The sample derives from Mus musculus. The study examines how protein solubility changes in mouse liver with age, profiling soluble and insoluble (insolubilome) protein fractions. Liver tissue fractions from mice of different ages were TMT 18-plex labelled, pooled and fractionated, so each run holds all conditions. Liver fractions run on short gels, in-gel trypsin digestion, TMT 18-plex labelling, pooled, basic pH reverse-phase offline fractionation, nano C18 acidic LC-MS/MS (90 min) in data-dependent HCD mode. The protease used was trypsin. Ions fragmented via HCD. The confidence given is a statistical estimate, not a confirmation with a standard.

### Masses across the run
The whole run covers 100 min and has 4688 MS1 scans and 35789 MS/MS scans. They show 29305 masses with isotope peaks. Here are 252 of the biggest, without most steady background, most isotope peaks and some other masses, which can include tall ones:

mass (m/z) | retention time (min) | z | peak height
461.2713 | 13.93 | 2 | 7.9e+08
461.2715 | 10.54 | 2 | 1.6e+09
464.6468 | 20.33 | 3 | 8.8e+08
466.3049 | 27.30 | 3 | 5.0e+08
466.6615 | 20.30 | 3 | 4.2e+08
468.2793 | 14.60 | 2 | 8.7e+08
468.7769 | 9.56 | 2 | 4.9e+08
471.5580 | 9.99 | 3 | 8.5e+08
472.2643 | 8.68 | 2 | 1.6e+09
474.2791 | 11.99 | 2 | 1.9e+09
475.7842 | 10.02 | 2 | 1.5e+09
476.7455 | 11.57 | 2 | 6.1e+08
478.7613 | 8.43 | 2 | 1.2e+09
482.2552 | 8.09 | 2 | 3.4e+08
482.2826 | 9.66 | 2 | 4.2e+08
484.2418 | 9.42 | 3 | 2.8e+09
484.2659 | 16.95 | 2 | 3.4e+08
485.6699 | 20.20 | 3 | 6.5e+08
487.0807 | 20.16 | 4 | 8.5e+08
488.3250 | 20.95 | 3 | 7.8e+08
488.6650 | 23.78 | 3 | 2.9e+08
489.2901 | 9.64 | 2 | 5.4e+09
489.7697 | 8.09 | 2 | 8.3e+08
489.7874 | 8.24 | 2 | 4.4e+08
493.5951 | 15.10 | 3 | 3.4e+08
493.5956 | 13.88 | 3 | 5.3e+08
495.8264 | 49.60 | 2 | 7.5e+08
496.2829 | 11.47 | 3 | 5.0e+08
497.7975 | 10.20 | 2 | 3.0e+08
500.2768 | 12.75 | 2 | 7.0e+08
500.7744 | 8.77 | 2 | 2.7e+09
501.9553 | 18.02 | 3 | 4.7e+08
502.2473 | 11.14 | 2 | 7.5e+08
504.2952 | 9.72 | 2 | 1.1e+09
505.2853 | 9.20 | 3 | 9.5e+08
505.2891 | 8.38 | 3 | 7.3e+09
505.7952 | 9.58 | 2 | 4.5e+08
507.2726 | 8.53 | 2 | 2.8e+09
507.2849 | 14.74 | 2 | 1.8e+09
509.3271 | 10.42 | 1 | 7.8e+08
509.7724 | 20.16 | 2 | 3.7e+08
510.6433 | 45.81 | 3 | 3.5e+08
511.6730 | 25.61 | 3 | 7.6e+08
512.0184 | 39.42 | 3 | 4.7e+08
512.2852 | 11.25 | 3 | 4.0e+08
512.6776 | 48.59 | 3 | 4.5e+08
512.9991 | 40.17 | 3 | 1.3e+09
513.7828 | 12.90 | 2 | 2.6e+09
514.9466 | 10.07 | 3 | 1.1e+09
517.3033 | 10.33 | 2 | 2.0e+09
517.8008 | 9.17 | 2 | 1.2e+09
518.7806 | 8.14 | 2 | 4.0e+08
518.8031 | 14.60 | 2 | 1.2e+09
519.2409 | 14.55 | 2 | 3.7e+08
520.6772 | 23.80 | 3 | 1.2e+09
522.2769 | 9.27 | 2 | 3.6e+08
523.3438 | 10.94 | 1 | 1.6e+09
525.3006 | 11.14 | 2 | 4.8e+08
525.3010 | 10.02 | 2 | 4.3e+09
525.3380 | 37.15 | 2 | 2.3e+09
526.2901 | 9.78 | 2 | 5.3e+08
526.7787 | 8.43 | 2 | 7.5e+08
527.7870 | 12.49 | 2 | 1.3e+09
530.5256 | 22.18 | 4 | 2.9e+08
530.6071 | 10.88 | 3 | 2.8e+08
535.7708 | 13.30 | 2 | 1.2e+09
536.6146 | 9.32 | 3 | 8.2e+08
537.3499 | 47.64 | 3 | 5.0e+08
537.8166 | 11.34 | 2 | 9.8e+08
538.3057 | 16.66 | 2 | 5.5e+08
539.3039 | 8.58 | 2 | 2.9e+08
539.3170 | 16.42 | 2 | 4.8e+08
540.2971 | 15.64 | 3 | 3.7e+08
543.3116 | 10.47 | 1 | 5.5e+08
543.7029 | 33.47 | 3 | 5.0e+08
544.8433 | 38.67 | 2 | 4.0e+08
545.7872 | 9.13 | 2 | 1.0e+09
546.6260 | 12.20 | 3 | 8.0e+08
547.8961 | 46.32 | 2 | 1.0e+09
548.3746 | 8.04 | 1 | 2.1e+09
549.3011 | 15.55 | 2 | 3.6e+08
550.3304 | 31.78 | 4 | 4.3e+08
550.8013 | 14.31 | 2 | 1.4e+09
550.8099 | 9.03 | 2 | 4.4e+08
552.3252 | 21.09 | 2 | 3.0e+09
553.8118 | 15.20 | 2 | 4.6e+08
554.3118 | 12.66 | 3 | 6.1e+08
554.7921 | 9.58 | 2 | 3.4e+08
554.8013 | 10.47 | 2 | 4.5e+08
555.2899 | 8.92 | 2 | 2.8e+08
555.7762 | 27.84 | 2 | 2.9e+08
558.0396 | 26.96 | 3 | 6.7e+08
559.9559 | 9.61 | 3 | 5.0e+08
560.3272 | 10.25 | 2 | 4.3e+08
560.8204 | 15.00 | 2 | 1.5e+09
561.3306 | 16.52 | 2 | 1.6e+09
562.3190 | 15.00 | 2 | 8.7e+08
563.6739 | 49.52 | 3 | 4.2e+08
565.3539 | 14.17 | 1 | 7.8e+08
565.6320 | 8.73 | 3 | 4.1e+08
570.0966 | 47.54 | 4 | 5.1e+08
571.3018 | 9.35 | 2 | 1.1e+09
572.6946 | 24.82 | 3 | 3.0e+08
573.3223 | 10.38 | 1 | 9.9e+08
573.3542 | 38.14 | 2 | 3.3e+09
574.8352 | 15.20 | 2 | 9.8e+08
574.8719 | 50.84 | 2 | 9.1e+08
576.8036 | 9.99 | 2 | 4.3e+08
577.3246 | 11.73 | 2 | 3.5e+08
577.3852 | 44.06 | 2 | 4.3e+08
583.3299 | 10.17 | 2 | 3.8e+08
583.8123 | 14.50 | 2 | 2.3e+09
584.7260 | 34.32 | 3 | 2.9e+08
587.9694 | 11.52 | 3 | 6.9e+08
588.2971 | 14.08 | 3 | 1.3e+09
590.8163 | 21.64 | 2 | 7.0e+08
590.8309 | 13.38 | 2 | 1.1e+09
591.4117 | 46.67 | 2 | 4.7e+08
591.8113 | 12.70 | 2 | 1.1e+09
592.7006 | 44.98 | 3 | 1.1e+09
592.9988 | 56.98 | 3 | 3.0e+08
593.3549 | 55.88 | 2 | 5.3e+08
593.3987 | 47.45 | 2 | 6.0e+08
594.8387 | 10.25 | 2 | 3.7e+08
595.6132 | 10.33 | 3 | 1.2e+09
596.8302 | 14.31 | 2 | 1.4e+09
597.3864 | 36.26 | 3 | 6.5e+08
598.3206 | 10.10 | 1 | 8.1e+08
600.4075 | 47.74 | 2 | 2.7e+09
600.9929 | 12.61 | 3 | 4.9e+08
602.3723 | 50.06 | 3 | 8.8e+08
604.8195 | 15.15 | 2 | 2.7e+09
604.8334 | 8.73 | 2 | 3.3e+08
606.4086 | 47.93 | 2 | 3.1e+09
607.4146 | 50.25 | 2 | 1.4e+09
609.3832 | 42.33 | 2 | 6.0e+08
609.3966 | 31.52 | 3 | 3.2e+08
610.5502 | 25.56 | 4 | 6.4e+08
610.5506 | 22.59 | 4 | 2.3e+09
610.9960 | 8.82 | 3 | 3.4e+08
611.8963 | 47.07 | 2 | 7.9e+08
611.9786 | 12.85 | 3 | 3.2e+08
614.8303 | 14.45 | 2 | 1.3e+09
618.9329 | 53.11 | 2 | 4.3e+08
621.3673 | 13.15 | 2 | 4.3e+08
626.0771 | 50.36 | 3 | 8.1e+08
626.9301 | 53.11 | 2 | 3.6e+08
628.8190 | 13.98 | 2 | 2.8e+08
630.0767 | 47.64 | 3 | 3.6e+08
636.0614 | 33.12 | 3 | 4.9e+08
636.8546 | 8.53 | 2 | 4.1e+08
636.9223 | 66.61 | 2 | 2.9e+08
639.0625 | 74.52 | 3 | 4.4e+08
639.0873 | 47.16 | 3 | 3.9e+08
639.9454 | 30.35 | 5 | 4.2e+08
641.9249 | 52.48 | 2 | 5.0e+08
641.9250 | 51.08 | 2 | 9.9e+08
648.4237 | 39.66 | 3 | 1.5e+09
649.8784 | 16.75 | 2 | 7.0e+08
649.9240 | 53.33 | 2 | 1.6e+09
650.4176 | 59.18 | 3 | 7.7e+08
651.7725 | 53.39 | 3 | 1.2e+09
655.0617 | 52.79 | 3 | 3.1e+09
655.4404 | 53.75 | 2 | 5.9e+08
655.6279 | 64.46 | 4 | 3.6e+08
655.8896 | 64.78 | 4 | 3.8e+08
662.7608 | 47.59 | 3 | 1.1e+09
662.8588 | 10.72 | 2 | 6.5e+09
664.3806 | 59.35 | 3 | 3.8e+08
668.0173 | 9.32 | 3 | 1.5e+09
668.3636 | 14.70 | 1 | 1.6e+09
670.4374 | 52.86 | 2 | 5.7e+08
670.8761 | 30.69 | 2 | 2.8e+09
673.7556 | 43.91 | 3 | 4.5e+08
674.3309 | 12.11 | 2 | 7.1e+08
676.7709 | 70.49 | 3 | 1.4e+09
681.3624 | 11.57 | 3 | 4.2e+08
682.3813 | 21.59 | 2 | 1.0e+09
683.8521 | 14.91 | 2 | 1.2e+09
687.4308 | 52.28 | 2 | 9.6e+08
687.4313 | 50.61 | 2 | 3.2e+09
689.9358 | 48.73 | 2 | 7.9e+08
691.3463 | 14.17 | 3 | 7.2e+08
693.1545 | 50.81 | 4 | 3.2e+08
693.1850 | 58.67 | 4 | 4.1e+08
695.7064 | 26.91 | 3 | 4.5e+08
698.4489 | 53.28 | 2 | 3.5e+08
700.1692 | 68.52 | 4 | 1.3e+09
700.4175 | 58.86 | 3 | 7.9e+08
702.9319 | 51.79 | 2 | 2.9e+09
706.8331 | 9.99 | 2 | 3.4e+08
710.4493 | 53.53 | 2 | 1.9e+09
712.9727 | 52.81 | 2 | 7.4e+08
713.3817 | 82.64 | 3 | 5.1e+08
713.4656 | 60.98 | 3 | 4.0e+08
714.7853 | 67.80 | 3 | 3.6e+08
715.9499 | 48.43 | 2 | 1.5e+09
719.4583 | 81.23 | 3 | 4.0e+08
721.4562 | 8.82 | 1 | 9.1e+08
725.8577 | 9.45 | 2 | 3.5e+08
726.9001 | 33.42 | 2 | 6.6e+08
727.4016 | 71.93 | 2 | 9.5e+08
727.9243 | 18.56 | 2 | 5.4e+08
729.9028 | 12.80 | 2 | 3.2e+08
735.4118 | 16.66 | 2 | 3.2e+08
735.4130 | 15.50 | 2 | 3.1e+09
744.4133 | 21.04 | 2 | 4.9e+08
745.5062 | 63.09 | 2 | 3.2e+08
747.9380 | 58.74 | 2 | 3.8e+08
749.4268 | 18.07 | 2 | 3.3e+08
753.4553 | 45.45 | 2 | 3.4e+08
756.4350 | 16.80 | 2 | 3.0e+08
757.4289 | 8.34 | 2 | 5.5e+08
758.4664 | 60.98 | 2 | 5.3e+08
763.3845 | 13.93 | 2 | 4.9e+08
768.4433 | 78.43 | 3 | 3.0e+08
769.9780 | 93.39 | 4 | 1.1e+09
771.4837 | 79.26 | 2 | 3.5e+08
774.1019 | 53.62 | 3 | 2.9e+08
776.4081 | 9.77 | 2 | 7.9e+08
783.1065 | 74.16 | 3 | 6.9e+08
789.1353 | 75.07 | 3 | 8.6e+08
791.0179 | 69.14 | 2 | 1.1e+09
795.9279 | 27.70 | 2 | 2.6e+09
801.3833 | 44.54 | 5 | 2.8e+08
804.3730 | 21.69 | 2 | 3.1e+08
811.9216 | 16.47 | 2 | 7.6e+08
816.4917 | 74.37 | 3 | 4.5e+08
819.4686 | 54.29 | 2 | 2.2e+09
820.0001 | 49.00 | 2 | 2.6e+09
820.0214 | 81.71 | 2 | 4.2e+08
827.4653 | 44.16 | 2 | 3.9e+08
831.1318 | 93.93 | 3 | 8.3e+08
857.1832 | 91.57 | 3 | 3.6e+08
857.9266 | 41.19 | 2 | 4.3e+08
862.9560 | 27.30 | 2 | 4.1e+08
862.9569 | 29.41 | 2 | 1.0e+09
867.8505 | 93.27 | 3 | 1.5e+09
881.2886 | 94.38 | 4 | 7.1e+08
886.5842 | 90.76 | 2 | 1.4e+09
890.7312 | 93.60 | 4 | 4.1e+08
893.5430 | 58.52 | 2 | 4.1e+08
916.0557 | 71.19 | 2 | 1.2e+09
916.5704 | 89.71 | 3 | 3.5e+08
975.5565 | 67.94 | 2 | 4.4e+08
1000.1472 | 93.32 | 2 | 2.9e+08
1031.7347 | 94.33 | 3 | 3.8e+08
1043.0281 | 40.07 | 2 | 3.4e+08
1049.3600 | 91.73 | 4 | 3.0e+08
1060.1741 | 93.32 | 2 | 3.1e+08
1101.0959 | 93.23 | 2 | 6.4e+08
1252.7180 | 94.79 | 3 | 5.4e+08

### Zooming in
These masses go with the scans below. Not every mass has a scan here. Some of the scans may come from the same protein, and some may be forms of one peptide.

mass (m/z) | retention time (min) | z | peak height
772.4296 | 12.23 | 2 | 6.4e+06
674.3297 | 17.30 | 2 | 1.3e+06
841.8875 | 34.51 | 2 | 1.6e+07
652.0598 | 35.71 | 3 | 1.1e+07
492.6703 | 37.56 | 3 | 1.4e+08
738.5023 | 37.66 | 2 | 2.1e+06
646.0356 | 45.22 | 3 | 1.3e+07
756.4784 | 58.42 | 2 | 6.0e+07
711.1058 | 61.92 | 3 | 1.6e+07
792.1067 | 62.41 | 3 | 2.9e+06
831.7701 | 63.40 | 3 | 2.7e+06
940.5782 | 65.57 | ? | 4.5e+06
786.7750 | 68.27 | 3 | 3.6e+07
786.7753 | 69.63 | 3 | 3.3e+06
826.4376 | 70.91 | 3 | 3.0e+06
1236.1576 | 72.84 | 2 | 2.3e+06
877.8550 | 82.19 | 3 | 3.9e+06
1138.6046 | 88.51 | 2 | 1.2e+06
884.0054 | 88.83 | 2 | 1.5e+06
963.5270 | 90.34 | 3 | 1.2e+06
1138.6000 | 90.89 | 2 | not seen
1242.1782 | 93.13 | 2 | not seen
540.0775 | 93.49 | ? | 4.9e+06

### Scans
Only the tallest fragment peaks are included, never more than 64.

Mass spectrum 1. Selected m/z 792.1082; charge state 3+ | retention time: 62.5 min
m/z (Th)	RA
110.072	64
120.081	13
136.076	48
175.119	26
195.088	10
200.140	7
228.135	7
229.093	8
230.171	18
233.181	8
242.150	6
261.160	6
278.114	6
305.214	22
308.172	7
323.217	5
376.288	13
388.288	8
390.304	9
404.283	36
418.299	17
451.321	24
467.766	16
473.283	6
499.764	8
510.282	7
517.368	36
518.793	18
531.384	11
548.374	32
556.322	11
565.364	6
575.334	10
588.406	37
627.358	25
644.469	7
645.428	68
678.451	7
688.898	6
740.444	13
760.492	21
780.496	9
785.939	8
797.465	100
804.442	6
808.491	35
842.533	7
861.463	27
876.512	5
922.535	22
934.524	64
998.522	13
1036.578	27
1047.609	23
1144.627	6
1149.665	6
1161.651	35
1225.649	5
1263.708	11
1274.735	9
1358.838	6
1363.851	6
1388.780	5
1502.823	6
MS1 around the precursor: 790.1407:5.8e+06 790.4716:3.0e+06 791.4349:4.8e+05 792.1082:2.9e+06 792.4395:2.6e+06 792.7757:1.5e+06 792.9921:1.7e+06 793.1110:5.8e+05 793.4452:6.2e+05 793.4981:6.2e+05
Best candidate: (tmtpro)-VLAGYNNLNLHGIAM(ox)NAIR
Reliability: very strong, 99%
Identified fragments:
797.465  y8-CH4SO
645.428  b4
934.524  y9-CH4SO
110.072  Imm-H
136.076  Imm-Y
588.406  b3
404.283  b1
517.368  b2
808.491  b5
1161.651  y11-CH4SO
861.463  y8
1036.578  b7
175.119  y1
627.358  y6-CH4SO
1047.609  y10-CH4SO
922.535  b6
305.214  intact tag
467.766  y9-CH4SO^2
740.444  y7-CH4SO
998.522  y9
376.288  a1
556.322  y5-CH4SO
1263.708  b9
195.088  internal HG
1274.735  y12-CH4SO
780.496  a5
229.093  internal NN
499.764  y9^2
785.939  b12^2
228.135  internal NL
200.140  internal NL-CO
308.172  internal LHG
473.283  y4
278.114  internal YN
1502.823  y14-CH4SO
1149.665  b8
804.442  y7
242.150  internal LAG
1388.780  y13-CH4SO
1225.649  y11

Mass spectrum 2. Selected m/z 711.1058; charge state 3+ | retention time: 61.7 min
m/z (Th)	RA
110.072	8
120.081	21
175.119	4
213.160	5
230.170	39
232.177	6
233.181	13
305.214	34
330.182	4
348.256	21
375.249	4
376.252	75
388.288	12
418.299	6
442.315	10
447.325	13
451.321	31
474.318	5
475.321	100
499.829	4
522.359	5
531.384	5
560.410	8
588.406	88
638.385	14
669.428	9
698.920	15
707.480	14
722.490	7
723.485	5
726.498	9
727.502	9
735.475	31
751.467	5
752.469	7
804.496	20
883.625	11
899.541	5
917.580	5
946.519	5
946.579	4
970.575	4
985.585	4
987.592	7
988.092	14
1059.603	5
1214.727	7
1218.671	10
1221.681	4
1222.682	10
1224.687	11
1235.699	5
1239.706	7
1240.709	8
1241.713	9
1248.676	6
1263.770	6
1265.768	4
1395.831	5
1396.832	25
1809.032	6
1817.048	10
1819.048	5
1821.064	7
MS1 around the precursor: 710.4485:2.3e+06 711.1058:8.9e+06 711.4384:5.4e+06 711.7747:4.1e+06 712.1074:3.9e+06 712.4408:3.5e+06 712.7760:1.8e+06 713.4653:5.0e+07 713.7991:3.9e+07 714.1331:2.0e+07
Best candidate: (tmtpro)-ETRIISEDK(tmtpro)K(tmtpro)
Reliability: strong, 90%
Identified fragments:
305.214  intact tag
451.321  y1
804.496  b4
883.625  y2
442.315  y2^2
1214.727  y5
987.592  b6-NH3
1248.676  b8
917.580  b5
499.829  y3^2

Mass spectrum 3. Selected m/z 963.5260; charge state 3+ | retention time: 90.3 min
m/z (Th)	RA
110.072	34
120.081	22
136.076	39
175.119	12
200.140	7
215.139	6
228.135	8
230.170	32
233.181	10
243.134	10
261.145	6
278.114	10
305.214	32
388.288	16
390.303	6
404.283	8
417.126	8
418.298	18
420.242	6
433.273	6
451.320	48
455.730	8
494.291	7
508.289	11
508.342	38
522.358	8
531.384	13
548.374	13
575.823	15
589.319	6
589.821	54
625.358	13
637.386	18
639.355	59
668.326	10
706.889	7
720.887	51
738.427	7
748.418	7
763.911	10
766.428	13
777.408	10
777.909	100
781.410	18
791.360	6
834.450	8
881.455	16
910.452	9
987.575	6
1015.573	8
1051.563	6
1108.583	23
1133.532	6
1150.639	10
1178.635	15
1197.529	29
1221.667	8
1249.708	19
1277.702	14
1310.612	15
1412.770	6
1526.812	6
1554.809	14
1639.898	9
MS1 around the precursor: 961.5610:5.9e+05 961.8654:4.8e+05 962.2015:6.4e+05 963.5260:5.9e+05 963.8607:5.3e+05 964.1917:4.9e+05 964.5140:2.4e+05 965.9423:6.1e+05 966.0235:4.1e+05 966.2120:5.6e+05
Best candidate: (tmtpro)-RFFPYYVYNIIGGLDEEGK(tmtpro)
Reliability: very strong, 99%
Identified fragments:
777.909  b9^2
639.355  b7^2
589.821  b6^2
720.887  b8^2
451.320  y1
136.076  Imm-Y
508.342  y2
305.214  intact tag
1108.583  y8
120.081  Imm-F
1249.708  a7
637.386  y3
881.455  y5
1178.635  b6
1277.702  b7
1554.809  b9
766.428  y4
508.289  b5^2
1150.639  a6
278.114  internal YN
1221.667  y9
1015.573  b5
228.135  internal NI
834.450  b10^2
738.427  b3-NH3
748.418  y4-H2O
200.140  internal NI-CO
1051.563  y7
1526.812  a9
987.575  a5

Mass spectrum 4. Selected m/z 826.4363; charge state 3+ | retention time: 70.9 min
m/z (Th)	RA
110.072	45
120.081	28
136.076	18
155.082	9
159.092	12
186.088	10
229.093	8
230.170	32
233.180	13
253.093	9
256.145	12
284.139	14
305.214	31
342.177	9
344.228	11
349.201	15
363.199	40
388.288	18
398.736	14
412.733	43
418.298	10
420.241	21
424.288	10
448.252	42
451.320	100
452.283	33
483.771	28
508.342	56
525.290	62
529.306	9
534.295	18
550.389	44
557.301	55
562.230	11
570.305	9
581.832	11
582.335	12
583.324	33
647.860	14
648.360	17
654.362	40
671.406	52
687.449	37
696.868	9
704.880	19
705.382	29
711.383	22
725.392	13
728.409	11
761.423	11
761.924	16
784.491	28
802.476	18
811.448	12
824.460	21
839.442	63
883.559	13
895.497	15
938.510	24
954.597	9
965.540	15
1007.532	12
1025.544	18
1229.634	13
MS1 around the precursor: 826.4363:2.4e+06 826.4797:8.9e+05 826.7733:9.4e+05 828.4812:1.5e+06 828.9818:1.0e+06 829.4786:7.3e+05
Best candidate: (tmtpro)-FMAGQVSFGPWYDHVK(tmtpro)
Reliability: very strong, 99%
Identified fragments:
451.320  y1
839.442  b5
110.072  Imm-H
550.389  y2
654.362  b3
687.449  y3
583.324  b2
452.283  b1
305.214  intact tag
120.081  Imm-F
938.510  b6
711.383  b4
1025.544  b7
802.476  y4
136.076  Imm-Y
965.540  y5
1229.634  b9
159.092  Imm-W
1007.532  b7-H2O
811.448  a5
562.230  internal PWYD
344.228  y3^2
424.288  a1

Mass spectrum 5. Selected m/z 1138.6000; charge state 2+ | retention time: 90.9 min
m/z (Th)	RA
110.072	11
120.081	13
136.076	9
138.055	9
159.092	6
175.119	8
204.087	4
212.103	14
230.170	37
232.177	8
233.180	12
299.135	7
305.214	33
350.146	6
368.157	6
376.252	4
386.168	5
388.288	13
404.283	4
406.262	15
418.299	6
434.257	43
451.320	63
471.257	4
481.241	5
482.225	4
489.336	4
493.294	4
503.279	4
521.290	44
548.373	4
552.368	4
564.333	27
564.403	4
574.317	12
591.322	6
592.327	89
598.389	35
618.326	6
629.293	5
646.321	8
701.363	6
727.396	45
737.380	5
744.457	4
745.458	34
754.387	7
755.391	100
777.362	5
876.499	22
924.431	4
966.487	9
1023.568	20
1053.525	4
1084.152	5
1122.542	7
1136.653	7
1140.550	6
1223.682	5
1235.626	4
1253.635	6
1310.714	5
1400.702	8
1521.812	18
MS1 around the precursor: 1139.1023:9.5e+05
Best candidate: (tmtpro)-ESAYPNSSLFMFFK(tmtpro)
Reliability: very strong, 99%
Identified fragments:
755.391  b4
592.327  b3
451.320  y1
727.396  a4
521.290  b2
434.257  b1
598.389  y2
745.458  y3
305.214  intact tag
564.333  a3
876.499  y4
1023.568  y5
1521.812  y10
406.262  a1
212.103  internal PN
120.081  Imm-F
574.317  b3-H2O
136.076  Imm-Y
966.487  b6
1400.702  b10
646.321  internal PNSSLF
299.135  internal PNS
1136.653  y6
1122.542  b8-H2O
1253.635  b9
1140.550  b8
1310.714  y8
386.168  internal PNSS
1223.682  y7
737.380  b4-H2O
1053.525  b7
493.294  a2
1235.626  b9-H2O
503.279  b2-H2O

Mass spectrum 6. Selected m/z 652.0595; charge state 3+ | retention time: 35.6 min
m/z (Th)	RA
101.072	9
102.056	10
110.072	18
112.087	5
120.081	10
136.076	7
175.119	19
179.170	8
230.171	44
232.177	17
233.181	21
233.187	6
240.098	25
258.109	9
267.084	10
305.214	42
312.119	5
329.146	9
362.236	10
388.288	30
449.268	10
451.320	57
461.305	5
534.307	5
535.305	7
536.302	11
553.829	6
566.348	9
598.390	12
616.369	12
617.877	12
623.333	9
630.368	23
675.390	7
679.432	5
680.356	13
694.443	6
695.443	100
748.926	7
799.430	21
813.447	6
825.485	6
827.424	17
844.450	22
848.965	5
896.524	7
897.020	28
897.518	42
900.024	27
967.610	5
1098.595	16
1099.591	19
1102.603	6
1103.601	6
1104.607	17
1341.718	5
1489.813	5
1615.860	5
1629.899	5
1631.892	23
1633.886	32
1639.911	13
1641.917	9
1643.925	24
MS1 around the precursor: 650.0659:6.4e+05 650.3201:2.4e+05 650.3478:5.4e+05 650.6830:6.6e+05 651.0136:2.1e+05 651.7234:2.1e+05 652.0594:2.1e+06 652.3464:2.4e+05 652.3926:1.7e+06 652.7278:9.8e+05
Best candidate: (tmtpro)-GSSSGFK(tmtpro)PFK(tmtpro)
Reliability: very strong, 99%
Identified fragments:
695.443  y3
451.320  y1
305.214  intact tag
630.368  b7^2
799.430  a6
827.424  b6
680.356  b5
598.390  y2
536.302  b3
362.236  b1
120.081  Imm-F
449.268  b2
623.333  b4

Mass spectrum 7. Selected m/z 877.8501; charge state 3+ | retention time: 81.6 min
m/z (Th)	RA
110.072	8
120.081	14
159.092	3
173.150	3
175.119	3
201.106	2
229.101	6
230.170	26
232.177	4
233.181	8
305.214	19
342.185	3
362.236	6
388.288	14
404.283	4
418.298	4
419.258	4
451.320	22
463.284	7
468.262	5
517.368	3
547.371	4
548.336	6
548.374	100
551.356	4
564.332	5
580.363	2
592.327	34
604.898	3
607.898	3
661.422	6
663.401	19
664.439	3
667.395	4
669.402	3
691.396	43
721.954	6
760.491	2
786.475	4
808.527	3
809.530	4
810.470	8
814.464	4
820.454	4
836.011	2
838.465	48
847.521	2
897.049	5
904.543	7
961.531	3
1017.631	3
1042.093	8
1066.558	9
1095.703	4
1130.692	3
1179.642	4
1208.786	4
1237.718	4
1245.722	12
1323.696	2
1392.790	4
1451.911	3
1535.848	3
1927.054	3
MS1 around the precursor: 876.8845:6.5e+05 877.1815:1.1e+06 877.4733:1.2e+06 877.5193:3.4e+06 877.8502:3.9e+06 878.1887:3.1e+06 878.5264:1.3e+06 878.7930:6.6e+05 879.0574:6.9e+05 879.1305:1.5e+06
Best candidate: (tmtpro)-NIHK(tmtpro)LLDEVFFSEK(tmtpro)
Reliability: very strong, 99%
Identified fragments:
451.320  y1
305.214  intact tag
120.081  Imm-F
1042.093  y12-NH3^2
110.072  Imm-H
721.954  b7^2
786.475  b8^2
551.356  b4^2
814.464  y4
419.258  b1
667.395  y3
961.531  y5
607.898  b5^2
669.402  b3
664.439  b6^2
580.363  y2
836.011  b9^2
Likely also present: (tmtpro)-GTEVFPMLGSVLK(tmtpro)DPK(tmtpro)/3 at m/z 877.52, with b2 463.284, y2 548.374, b3 592.327, y3 663.401, b4 691.396, b5 838.465, b7 1066.558, y4 1095.703, b8 1179.642, y5 1208.786, b10 1323.696, y8 1451.911, b12 1535.848

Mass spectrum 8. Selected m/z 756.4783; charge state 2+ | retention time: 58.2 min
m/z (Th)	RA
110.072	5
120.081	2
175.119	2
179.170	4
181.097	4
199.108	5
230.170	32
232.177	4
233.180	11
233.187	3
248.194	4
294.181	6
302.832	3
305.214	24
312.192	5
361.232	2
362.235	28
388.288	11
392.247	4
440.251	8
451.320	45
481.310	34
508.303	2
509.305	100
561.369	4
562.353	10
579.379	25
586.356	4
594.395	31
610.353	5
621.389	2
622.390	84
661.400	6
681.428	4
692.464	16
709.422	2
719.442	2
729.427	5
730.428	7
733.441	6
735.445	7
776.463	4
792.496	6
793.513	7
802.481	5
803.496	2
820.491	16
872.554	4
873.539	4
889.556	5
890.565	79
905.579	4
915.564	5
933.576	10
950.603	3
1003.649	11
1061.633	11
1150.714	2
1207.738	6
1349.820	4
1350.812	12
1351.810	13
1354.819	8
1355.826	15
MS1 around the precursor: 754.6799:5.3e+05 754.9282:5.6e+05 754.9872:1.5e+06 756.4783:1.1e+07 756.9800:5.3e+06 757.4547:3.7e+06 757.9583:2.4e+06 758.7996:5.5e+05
Best candidate: (tmtpro)-GFLPTLQK(tmtpro)
Reliability: very strong, 99%
Identified fragments:
509.305  b2
622.390  b3
890.565  y5
451.320  y1
481.310  a2
594.395  a3
362.235  b1
579.379  y2
305.214  intact tag
820.491  b5
692.464  y3
1003.649  y6
1061.633  b7
933.576  b6
562.353  y2-NH3
440.251  internal PTLQ
793.513  y4
792.496  a5
294.181  internal LPT-H2O
802.481  b5-H2O
915.564  b6-H2O
199.108  internal PT
312.192  internal LPT
905.579  a6
181.097  internal PT-H2O
872.554  y5-H2O
561.369  y2-H2O
873.539  y5-NH3
120.081  Imm-F
1150.714  y7
719.442  b4

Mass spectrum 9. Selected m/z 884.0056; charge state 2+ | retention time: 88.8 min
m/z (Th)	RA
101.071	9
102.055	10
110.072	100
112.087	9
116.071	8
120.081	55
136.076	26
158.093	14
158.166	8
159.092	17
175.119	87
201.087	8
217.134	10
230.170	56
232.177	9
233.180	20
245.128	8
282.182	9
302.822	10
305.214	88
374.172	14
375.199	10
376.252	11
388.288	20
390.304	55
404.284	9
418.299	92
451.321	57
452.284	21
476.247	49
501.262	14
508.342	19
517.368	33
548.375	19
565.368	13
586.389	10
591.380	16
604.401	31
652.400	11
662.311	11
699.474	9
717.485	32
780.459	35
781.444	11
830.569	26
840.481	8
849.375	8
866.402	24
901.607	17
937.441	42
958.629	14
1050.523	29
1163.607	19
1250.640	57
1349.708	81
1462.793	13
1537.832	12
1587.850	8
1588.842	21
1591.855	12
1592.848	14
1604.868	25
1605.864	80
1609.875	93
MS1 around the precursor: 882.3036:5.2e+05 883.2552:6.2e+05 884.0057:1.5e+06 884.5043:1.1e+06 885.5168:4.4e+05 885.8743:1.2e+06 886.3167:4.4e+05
Best candidate: (tmtpro)-IVSLLAGFGETAER
Reliability: very strong, 99%
Identified fragments:
418.299  b1
305.214  intact tag
175.119  y1
1349.708  y13
1250.640  y12
390.304  a1
120.081  Imm-F
476.247  y4
937.441  y9
517.368  b2
717.485  b4
604.401  b3
1050.523  y10
830.569  b5
866.402  y8
1163.607  y11
901.607  b6
958.629  b7
158.093  y1-NH3
662.311  y6
102.055  Imm-E
586.389  b3-H2O
375.199  y3
112.087  Imm-R-NH3
699.474  b4-H2O
849.375  y8-NH3
201.087  internal AE

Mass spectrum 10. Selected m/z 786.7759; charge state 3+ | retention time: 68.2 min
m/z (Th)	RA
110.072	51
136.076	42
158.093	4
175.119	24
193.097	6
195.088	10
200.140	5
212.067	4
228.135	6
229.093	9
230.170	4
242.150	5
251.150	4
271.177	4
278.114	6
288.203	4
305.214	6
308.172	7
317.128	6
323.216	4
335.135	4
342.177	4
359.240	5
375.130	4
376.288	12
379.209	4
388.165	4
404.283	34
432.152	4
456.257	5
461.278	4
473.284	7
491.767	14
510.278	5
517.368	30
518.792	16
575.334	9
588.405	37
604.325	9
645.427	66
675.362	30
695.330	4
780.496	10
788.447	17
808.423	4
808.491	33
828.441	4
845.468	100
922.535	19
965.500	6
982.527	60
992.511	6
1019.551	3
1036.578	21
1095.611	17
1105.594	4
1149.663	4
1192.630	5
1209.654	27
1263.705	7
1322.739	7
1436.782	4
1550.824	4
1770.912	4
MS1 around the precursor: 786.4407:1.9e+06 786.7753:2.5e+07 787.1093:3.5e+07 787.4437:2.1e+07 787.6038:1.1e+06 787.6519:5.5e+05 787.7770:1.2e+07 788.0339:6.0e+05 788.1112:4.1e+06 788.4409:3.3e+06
Relative to scan 1, this peptide measures about 16.00 Da lighter. Shared peaks include that scan's b4, b5, b6, b7, b8, b9, y1 and y4. Shifted by that mass, divided by the ion's charge: scan 1's y7 to 788.447, y8 to 845.468, y9 to 982.527, y9^2 to 491.767, y11 to 1209.654.
Best candidate: (tmtpro)-VLAGYNNLNLHGIAMNAIR
Reliability: very strong, 99%
Identified fragments:
845.468  y8
645.427  b4
982.527  y9
110.072  Imm-H
136.076  Imm-Y
588.405  b3
404.283  b1
808.491  b5
517.368  b2
675.362  y6
1209.654  y11
175.119  y1
1036.578  b7
922.535  b6
1095.611  y10
788.447  y7
491.767  y9^2
376.288  a1
195.088  internal HG
780.496  a5
604.325  y5
229.093  internal NN
1263.705  b9
308.172  internal LHG
473.284  y4
1322.739  y12
965.500  y9-NH3
305.214  intact tag
228.135  internal NL
278.114  internal YN
317.128  internal AMN
456.257  y4-NH3
1192.630  y11-NH3
242.150  internal LAG
359.240  y3
200.140  internal NL-CO
388.165  internal AMNA
1149.663  b8
828.441  y8-NH3
342.177  internal NNL
251.150  internal LH
379.209  internal HGIA
335.135  internal GYN
271.177  y2-NH3
1770.912  y16
1550.824  y14
158.093  y1-NH3
1436.782  y13
288.203  y2
1019.551  b7-NH3

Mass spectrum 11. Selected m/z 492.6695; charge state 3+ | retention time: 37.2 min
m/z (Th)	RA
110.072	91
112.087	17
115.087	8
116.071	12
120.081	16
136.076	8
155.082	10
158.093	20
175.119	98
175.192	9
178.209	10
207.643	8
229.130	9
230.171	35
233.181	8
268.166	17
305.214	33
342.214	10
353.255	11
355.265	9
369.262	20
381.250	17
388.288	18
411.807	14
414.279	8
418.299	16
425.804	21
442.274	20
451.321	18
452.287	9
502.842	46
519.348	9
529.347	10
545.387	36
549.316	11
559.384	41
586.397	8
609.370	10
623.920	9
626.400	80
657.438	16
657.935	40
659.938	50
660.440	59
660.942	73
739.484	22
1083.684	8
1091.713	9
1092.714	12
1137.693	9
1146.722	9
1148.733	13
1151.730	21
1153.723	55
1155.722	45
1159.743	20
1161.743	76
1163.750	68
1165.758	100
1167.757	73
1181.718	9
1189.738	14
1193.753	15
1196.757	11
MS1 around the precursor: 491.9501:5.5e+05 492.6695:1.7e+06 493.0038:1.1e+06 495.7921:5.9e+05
Best candidate: (tmtpro)-K(tmtpro)LPGIIAR
Reliability: very strong, 99%
Identified fragments:
175.119  y1
626.400  y6
502.842  b4^2
559.384  b5^2
305.214  intact tag
739.484  y7
425.804  b2^2
369.262  b1^2
158.093  y1-NH3
381.250  internal LPGI
268.166  internal LPG
112.087  Imm-R-NH3
609.370  y6-NH3
529.347  y5
342.214  y3-NH3
452.287  internal PGIIA
229.130  y2-NH3

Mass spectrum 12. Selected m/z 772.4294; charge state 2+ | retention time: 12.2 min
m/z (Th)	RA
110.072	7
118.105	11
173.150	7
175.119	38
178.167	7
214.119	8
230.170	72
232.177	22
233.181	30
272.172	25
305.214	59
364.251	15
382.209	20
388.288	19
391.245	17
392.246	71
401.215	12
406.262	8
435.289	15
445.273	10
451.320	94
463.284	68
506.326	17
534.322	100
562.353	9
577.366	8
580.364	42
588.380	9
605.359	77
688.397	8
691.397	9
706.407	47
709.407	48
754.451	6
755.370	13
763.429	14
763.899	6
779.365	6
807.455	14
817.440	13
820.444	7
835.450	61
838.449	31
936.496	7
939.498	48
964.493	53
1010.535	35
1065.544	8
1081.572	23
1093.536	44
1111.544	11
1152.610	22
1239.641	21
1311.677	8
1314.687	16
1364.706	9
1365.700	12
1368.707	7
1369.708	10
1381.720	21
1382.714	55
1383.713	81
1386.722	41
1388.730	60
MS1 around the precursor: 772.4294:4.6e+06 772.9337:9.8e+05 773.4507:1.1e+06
Best candidate: (tmtpro)-SAAATEEEK(tmtpro)
Reliability: very strong, 99%
Identified fragments:
534.322  b3
451.320  y1
605.359  b4
392.246  b1
463.284  b2
835.450  b6
305.214  intact tag
964.493  b7
939.498  y5
709.407  y3
706.407  b5
1093.536  b8
580.364  y2
1010.535  y6
838.449  y4
1081.572  y7
1152.610  y8
506.326  a3
435.289  a2
364.251  a1
807.455  a6
763.429  prec-H2O^2
817.440  b6-H2O
445.273  b2-H2O
562.353  y2-H2O
691.397  y3-H2O
577.366  a4
214.119  internal AAA
1065.544  a8
688.397  b5-H2O
936.496  a7
820.444  y4-H2O

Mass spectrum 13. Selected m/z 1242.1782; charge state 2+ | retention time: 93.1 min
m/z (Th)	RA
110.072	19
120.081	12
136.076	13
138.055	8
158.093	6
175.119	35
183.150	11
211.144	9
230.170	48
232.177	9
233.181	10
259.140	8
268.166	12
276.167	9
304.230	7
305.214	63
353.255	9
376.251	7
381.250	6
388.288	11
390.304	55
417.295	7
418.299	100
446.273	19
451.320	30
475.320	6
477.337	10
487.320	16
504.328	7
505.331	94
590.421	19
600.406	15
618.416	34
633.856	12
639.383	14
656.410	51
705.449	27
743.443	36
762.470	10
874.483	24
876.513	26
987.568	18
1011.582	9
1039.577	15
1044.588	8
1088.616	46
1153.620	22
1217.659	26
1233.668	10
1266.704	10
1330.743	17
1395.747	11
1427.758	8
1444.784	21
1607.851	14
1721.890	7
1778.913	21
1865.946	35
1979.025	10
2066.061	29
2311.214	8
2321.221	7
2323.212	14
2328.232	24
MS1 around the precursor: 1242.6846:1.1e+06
Best candidate: (tmtpro)-LSISGNYNLETLMSPLGITR
Reliability: very strong, 99%
Identified fragments:
418.299  b1
505.331  b2
305.214  intact tag
390.304  a1
656.410  y6
1088.616  y10
743.443  y7
175.119  y1
1865.946  y17
618.416  b3
2066.061  y19
705.449  b4
876.513  b6
1217.659  y11
874.483  y8
1153.620  b8
1778.913  y16
1444.784  y13
446.273  y4
590.421  a3
987.568  y9
1330.743  y12
487.320  b2-H2O
600.406  b3-H2O
1039.577  b7
1607.851  y14
639.383  y6-NH3
136.076  Imm-Y
268.166  internal PLG
183.150  internal PL-CO
1395.747  b10
1979.025  y18
762.470  b5
1233.668  prec-NH3^2
1266.704  b9
477.337  a2
211.144  internal PL
276.167  y2
1011.582  a7
1427.758  y13-NH3
259.140  y2-NH3
1721.890  y15
381.250  internal PLGI
158.093  y1-NH3

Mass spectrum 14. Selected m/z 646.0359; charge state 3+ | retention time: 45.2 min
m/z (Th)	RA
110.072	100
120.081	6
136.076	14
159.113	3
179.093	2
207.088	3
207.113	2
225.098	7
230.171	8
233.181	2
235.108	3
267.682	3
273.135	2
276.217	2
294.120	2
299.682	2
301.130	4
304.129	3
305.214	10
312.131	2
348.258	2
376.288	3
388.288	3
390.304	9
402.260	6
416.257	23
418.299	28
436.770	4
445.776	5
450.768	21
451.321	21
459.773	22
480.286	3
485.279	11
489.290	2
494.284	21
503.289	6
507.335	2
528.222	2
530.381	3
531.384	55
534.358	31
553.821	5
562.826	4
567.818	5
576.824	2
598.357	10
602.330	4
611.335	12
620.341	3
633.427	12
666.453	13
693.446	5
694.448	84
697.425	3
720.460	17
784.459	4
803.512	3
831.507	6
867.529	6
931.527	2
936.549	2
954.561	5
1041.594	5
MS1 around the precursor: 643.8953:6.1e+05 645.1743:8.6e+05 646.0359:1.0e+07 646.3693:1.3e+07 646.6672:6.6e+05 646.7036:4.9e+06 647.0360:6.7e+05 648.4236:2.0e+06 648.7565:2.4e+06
Best candidate: (tmtpro)-ILYHSSFSVM(ox)K(tmtpro)
Reliability: very strong, 99%
Identified fragments:
110.072  Imm-H
694.448  b3
531.384  b2
534.358  y2-CH4SO
418.299  b1
416.257  b4^2
459.773  b5^2
450.768  b5-H2O^2
451.321  y1
494.284  b6-H2O^2
720.460  y4-CH4SO
136.076  Imm-Y
666.453  a3
611.335  b8-H2O^2
633.427  y3-CH4SO
598.357  y2
305.214  intact tag
390.304  a1
225.098  internal HS
831.507  b4
503.289  b6^2
120.081  Imm-F
867.529  y5-CH4SO
954.561  y6-CH4SO
1041.594  y7-CH4SO
567.818  b7-H2O^2
784.459  y4
301.130  internal YH
697.425  y3
803.512  a4
207.088  internal HS-H2O
267.682  y2-CH4SO^2
620.341  b8^2
235.108  internal SF
294.120  internal HSS-H2O
931.527  y5
299.682  y2^2
273.135  internal YH-CO
207.113  internal SF-CO
312.131  internal HSS
576.824  b7^2

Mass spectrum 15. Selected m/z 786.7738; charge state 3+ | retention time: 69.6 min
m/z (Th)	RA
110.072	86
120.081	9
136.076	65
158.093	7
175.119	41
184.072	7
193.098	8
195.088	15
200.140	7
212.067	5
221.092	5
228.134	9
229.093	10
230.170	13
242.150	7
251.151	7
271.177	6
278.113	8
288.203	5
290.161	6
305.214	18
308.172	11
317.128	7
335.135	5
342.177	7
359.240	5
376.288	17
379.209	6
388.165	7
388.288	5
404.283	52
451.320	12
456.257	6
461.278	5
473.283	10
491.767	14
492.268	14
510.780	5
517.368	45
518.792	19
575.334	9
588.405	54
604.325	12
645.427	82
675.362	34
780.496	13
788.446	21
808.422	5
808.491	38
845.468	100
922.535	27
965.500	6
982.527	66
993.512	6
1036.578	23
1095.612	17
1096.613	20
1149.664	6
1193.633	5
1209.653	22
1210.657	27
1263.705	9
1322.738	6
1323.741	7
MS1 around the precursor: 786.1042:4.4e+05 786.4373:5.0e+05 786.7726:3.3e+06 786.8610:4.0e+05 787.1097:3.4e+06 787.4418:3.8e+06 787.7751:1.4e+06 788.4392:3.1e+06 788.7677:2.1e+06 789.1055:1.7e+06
The same precursor as scan 10. Recurring here: scan 10's y6, y7, y8, y9, y9^2, y10, y11 and y12.
Best candidate: (tmtpro)-VLAGYNNLNLHGIAMNAIR
Reliability: very strong, 99%
Identified fragments:
845.468  y8
110.072  Imm-H
645.427  b4
982.527  y9
136.076  Imm-Y
588.405  b3
404.283  b1
517.368  b2
175.119  y1
808.491  b5
675.362  y6
1210.657  y11 isotope
922.535  b6
1036.578  b7
1209.653  y11
788.446  y7
1096.613  y10 isotope
305.214  intact tag
1095.612  y10
376.288  a1
195.088  internal HG
492.268  y9^2 isotope
491.767  y9^2
780.496  a5
604.325  y5
308.172  internal LHG
229.093  internal NN
473.283  y4
1263.705  b9
228.134  internal NL
278.113  internal YN
193.098  internal GY-CO
158.093  y1-NH3
1323.741  y12 isotope
388.165  internal AMNA
342.177  internal NNL
242.150  internal LAG
317.128  internal AMN
251.151  internal LH
200.140  internal NL-CO
271.177  y2-NH3
379.209  internal HGIA
456.257  y4-NH3
965.500  y9-NH3
1322.738  y12
1149.664  b8
359.240  y3
335.135  internal GYN
221.092  internal GY
288.203  y2

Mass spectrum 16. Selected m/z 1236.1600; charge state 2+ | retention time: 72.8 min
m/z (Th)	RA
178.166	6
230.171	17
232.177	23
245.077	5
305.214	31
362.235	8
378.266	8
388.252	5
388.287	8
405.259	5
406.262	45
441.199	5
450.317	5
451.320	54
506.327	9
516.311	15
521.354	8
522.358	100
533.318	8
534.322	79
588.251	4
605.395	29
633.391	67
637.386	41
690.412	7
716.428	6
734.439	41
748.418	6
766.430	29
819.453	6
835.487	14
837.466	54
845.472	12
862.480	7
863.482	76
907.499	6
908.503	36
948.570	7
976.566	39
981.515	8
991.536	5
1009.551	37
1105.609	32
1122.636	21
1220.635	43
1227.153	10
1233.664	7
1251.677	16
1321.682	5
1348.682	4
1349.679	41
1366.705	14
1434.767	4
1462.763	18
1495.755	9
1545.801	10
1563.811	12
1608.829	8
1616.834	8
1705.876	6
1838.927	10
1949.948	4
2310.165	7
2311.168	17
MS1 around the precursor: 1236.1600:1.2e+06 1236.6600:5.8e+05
Best candidate: (tmtpro)-TQVTELEDELTAAEDAK(tmtpro)
Reliability: very strong, 99%
Identified fragments:
522.358  y2
534.322  b2
863.482  b5
633.391  b3
837.466  y5
451.320  y1
406.262  b1
1220.635  b8
1349.679  b9
637.386  y3
734.439  b4
976.566  b6
1009.551  y7
908.503  y6
1105.609  b7
305.214  intact tag
766.430  y4
605.395  a3
1122.636  y8
1462.763  b10
1251.677  y9
516.311  b2-H2O
835.487  a5
1366.705  y10
1563.811  b11
845.472  b5-H2O
1227.153  prec-H2O^2
1838.927  y14
1545.801  b11-H2O
1495.755  y11
506.327  a2
1608.829  y12
1616.834  b12-H2O
378.266  a1
948.570  a6
1233.664  y9-H2O
819.453  y5-H2O
1705.876  b13
748.418  y4-H2O
716.428  b4-H2O
1321.682  a9
245.077  internal ED
991.536  y7-H2O
1348.682  y10-H2O
1949.948  b15
1434.767  a10

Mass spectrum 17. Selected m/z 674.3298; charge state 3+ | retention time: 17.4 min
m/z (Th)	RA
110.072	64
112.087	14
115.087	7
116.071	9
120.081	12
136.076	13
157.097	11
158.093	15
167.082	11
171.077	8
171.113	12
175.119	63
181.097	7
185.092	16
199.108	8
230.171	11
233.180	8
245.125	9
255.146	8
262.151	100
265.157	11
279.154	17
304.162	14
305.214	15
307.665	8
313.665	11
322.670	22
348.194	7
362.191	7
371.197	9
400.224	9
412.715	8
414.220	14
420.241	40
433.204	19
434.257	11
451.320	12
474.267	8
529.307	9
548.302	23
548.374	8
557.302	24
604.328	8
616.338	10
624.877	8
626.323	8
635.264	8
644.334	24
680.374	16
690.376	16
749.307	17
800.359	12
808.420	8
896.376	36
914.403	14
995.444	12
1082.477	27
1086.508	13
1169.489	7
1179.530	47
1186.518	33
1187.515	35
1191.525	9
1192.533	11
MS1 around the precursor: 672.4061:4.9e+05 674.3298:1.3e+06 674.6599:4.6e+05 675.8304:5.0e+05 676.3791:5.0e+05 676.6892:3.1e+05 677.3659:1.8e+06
Best candidate: (tmtpro)-DHSPTPSVFNSDEER
Reliability: strong, 90%
Identified fragments:
110.072  Imm-H
175.119  y1
1179.530  y10
420.241  b1
896.376  y7
1082.477  y9
644.334  b3
557.302  b2
322.670  b3^2
433.204  y3
279.154  b2^2
749.307  y6
185.092  internal SP
305.214  intact tag
158.093  y1-NH3
304.162  y2
112.087  Imm-R-NH3
995.444  y8
171.113  internal PT-CO
120.081  Imm-F
157.097  internal SP-CO
313.665  b3-H2O^2
167.082  internal SP-H2O
616.338  a3
529.307  a2
371.197  b4^2
412.715  b5-H2O^2
626.323  b3-H2O
635.264  y5
199.108  internal PT
181.097  internal PT-H2O
362.191  b4-H2O^2
Likely also present: (tmtpro)-ENPYYDSR/2 at m/z 674.33, with y2 262.151, b2 548.302, y6 800.359, b4 808.420, y7 914.403, b6 1086.508

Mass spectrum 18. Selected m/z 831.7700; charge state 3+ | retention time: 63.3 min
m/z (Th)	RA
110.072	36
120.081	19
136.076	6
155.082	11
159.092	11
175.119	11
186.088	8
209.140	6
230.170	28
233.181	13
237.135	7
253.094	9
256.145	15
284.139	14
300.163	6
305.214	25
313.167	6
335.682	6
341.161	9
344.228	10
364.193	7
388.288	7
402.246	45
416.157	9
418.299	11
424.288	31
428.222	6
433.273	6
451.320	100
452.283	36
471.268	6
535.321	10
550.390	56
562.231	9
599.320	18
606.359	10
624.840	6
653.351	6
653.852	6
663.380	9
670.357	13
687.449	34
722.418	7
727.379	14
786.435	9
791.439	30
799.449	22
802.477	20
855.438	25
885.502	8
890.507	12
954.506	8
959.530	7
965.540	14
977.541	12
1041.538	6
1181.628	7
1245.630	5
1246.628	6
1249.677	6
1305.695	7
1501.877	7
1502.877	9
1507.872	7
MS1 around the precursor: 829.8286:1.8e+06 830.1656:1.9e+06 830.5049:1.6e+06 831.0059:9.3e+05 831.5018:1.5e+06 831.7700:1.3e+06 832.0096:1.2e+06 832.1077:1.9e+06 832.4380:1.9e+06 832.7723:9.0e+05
Compared with scan 4, this peptide measures about 16.00 Da heavier. Shared peaks include scan 4's b1, y1, y2, y3, y3^2, y4 and y5. Shifted by that mass: scan 4's b2 to 599.320, b3 to 670.357, b4 to 727.379, b5 to 855.438, b6 to 954.506.
Best candidate: (tmtpro)-FM(ox)AGQVSFGPWYDHVK(tmtpro)
Reliability: very strong, 99%
Identified fragments:
451.320  y1
550.390  y2
110.072  Imm-H
452.283  b1
687.449  y3
424.288  a1
791.439  b5-CH4SO
855.438  b5
305.214  intact tag
802.477  y4
120.081  Imm-F
599.320  b2
256.145  internal PW-CO
727.379  b4
965.540  y5
284.139  internal PW
670.357  b3
977.541  b7-CH4SO
890.507  b6-CH4SO
159.092  Imm-W
155.082  internal GP
344.228  y3^2
535.321  b2-CH4SO
606.359  b3-CH4SO
663.380  b4-CH4SO
562.231  internal PWYD
253.094  internal DH
341.161  internal GPW
416.157  internal YDH
954.506  b6
186.088  internal GQ
237.135  internal HV
1181.628  b9-CH4SO
1305.695  y8
136.076  Imm-Y
653.852  y8^2 isotope
624.840  y7^2
209.140  internal HV-CO
653.351  y8^2
1246.628  b9 isotope
1041.538  b7
1245.630  b9

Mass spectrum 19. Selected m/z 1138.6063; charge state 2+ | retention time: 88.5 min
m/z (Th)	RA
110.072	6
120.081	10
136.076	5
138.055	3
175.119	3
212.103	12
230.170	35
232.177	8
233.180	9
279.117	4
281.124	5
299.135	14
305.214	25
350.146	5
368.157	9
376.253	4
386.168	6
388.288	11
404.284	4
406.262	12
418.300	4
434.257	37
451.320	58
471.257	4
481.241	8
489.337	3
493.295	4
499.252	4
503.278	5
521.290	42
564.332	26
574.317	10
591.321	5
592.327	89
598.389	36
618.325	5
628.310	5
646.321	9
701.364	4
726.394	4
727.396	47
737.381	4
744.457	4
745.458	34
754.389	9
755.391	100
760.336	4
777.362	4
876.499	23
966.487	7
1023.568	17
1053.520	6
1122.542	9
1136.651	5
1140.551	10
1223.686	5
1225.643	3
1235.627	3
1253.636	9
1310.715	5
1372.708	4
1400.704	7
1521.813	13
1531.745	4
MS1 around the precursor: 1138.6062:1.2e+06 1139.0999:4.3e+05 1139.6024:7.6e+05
Same precursor as scan 5, but 2 min earlier. Recurring here: scan 5's y2, y3, y4, y5, y6, y7, y8 and y10.
Best candidate: (tmtpro)-ESAYPNSSLFMFFK(tmtpro)
Reliability: very strong, 99%
Identified fragments:
755.391  b4
592.327  b3
451.320  y1
727.396  a4
521.290  b2
434.257  b1
598.389  y2
745.458  y3
564.332  a3
305.214  intact tag
876.499  y4
1023.568  y5
299.135  internal PNS
1521.813  y10
406.262  a1
212.103  internal PN
120.081  Imm-F
574.317  b3-H2O
1140.551  b8
1253.636  b9
1122.542  b8-H2O
646.321  internal PNSSLF
966.487  b6
1400.704  b10
1053.520  b7
386.168  internal PNSS
1223.686  y7
1310.715  y8
1136.651  y6
136.076  Imm-Y
281.124  internal PNS-H2O
503.278  b2-H2O
493.295  a2
737.381  b4-H2O
499.252  internal PNSSL
1531.745  b11
279.117  internal FM
1372.708  a10
1235.627  b9-H2O
1225.643  a9

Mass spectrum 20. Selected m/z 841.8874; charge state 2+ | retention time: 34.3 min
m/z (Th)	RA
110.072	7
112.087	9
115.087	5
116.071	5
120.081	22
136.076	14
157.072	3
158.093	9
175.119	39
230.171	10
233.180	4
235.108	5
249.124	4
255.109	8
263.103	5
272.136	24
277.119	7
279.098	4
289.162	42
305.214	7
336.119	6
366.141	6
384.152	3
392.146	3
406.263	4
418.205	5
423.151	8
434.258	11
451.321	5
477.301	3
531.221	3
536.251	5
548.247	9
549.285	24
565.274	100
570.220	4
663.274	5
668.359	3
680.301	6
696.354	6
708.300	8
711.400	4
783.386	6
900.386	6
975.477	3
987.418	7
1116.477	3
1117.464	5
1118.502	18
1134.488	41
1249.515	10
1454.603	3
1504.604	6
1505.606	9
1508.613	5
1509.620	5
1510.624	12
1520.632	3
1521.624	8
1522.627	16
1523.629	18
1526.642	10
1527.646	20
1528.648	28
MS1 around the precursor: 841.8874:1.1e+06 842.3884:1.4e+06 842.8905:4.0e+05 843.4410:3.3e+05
Best candidate: (tmtpro)-EDFSGYDFENR
Reliability: very strong, 99%
Identified fragments:
565.274  y4
289.162  y2
1134.488  y9
175.119  y1
549.285  b2
272.136  y2-NH3
120.081  Imm-F
1118.502  b7
136.076  Imm-Y
434.258  b1
1249.515  y10
548.247  y4-NH3
158.093  y1-NH3
112.087  Imm-R-NH3
423.151  internal SGYD
277.119  internal FE
987.418  y8
305.214  intact tag
783.386  b4
696.354  b3
900.386  y7
336.119  internal GYD
680.301  y5
235.108  internal FS
663.274  y5-NH3
263.103  internal DF
1117.464  y9-NH3
418.205  y3
406.263  a1
249.124  internal FE-CO
279.098  internal YD
668.359  a3
1116.477  y9-H2O
392.146  internal DFE

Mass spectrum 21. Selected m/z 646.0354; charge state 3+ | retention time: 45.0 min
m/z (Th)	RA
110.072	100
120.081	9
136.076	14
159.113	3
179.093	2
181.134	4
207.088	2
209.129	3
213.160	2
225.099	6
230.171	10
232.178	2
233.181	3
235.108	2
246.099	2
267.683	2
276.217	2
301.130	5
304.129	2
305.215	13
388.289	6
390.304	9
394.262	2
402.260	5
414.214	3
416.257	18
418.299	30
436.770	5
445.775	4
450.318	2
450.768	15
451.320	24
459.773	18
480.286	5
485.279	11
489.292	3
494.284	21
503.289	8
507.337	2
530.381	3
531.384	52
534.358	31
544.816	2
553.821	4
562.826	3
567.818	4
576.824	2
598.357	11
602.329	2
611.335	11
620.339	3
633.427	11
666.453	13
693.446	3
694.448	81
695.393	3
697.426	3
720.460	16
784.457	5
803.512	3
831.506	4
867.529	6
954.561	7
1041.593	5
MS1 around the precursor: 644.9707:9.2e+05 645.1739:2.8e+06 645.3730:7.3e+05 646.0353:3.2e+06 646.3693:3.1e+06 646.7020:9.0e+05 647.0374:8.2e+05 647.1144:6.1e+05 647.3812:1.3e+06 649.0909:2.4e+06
The same precursor as scan 14 and at about the same time. Recurring here: that scan's b5^2, b6^2, b7^2, b8^2, y1, y2, y3 and y4.
Best candidate: (tmtpro)-ILYHSSFSVM(ox)K(tmtpro)
Reliability: very strong, 99%
Identified fragments:
110.072  Imm-H
694.448  b3
531.384  b2
534.358  y2-CH4SO
418.299  b1
451.320  y1
494.284  b6-H2O^2
416.257  b4^2
459.773  b5^2
720.460  y4-CH4SO
450.768  b5-H2O^2
136.076  Imm-Y
305.215  intact tag
666.453  a3
611.335  b8-H2O^2
598.357  y2
633.427  y3-CH4SO
120.081  Imm-F
390.304  a1
503.289  b6^2
954.561  y6-CH4SO
867.529  y5-CH4SO
225.099  internal HS
301.130  internal YH
1041.593  y7-CH4SO
784.457  y4
831.506  b4
567.818  b7-H2O^2
620.339  b8^2
697.426  y3
414.214  internal LYH
803.512  a4
576.824  b7^2
235.108  internal SF
207.088  internal HS-H2O

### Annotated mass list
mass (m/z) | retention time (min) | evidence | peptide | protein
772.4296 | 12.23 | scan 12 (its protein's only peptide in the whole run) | (tmtpro)-SAAATEEEK(tmtpro) | Dhx29 (rests on one peptide)
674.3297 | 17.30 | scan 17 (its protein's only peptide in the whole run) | (tmtpro)-DHSPTPSVFNSDEER | Fip1l1 (rests on one peptide)
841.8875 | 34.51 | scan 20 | (tmtpro)-EDFSGYDFENR | Ttc39c
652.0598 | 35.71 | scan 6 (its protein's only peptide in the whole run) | (tmtpro)-GSSSGFK(tmtpro)PFK(tmtpro) | Sltm (rests on one peptide)
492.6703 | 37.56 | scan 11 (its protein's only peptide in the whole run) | (tmtpro)-K(tmtpro)LPGIIAR | Hnmt (rests on one peptide)
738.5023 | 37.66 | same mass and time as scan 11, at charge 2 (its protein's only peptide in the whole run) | (tmtpro)-K(tmtpro)LPGIIAR | Hnmt (rests on one peptide)
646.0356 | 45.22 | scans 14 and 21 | (tmtpro)-ILYHSSFSVM(ox)K(tmtpro) | Sult1d1
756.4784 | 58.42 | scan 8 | (tmtpro)-GFLPTLQK(tmtpro) | Acox2
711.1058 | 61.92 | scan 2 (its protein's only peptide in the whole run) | (tmtpro)-ETRIISEDK(tmtpro)K(tmtpro) | Polr1has (rests on one peptide)
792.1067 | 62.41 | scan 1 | (tmtpro)-VLAGYNNLNLHGIAM(ox)NAIR | Acox2
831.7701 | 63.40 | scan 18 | (tmtpro)-FM(ox)AGQVSFGPWYDHVK(tmtpro) | Sult1d1
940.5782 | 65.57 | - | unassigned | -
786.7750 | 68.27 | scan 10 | (tmtpro)-VLAGYNNLNLHGIAMNAIR | Acox2
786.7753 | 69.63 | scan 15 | (tmtpro)-VLAGYNNLNLHGIAMNAIR | Acox2
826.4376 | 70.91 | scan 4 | (tmtpro)-FMAGQVSFGPWYDHVK(tmtpro) | Sult1d1
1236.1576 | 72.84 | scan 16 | (tmtpro)-TQVTELEDELTAAEDAK(tmtpro) | Myh14
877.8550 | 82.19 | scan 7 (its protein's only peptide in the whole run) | (tmtpro)-NIHK(tmtpro)LLDEVFFSEK(tmtpro) | Psma4 (rests on one peptide)
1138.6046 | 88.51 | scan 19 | (tmtpro)-ESAYPNSSLFMFFK(tmtpro) | Ttc39c
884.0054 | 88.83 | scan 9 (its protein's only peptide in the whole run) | (tmtpro)-IVSLLAGFGETAER | Lgmn (rests on one peptide)
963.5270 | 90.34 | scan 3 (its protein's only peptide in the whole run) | (tmtpro)-RFFPYYVYNIIGGLDEEGK(tmtpro) | Psmb1 (rests on one peptide)
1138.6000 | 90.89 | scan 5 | (tmtpro)-ESAYPNSSLFMFFK(tmtpro) | Ttc39c
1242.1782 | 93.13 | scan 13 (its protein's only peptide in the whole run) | (tmtpro)-LSISGNYNLETLMSPLGITR | Serpina1e (rests on one peptide)
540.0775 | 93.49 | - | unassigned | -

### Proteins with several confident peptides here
- Scans 1, 8, 10 and 15: 2 peptides of Peroxisomal acyl-coenzyme A oxidase 2 (Acox2, Q9QXD1). These scans cover residues 109-127 and 304-311 of its 681 residues.
- Scans 4, 14, 18 and 21: 2 peptides of Sulfotransferase 1 family member D1 (Sult1d1, Q3UZZ6). These scans cover residues 162-177 and 223-233 of its 295 residues.
- Scans 5, 19 and 20: 2 peptides of Tetratricopeptide repeat protein 39C (Ttc39c, Q8VE09). These scans cover residues 305-318 and 552-562 of its 580 residues.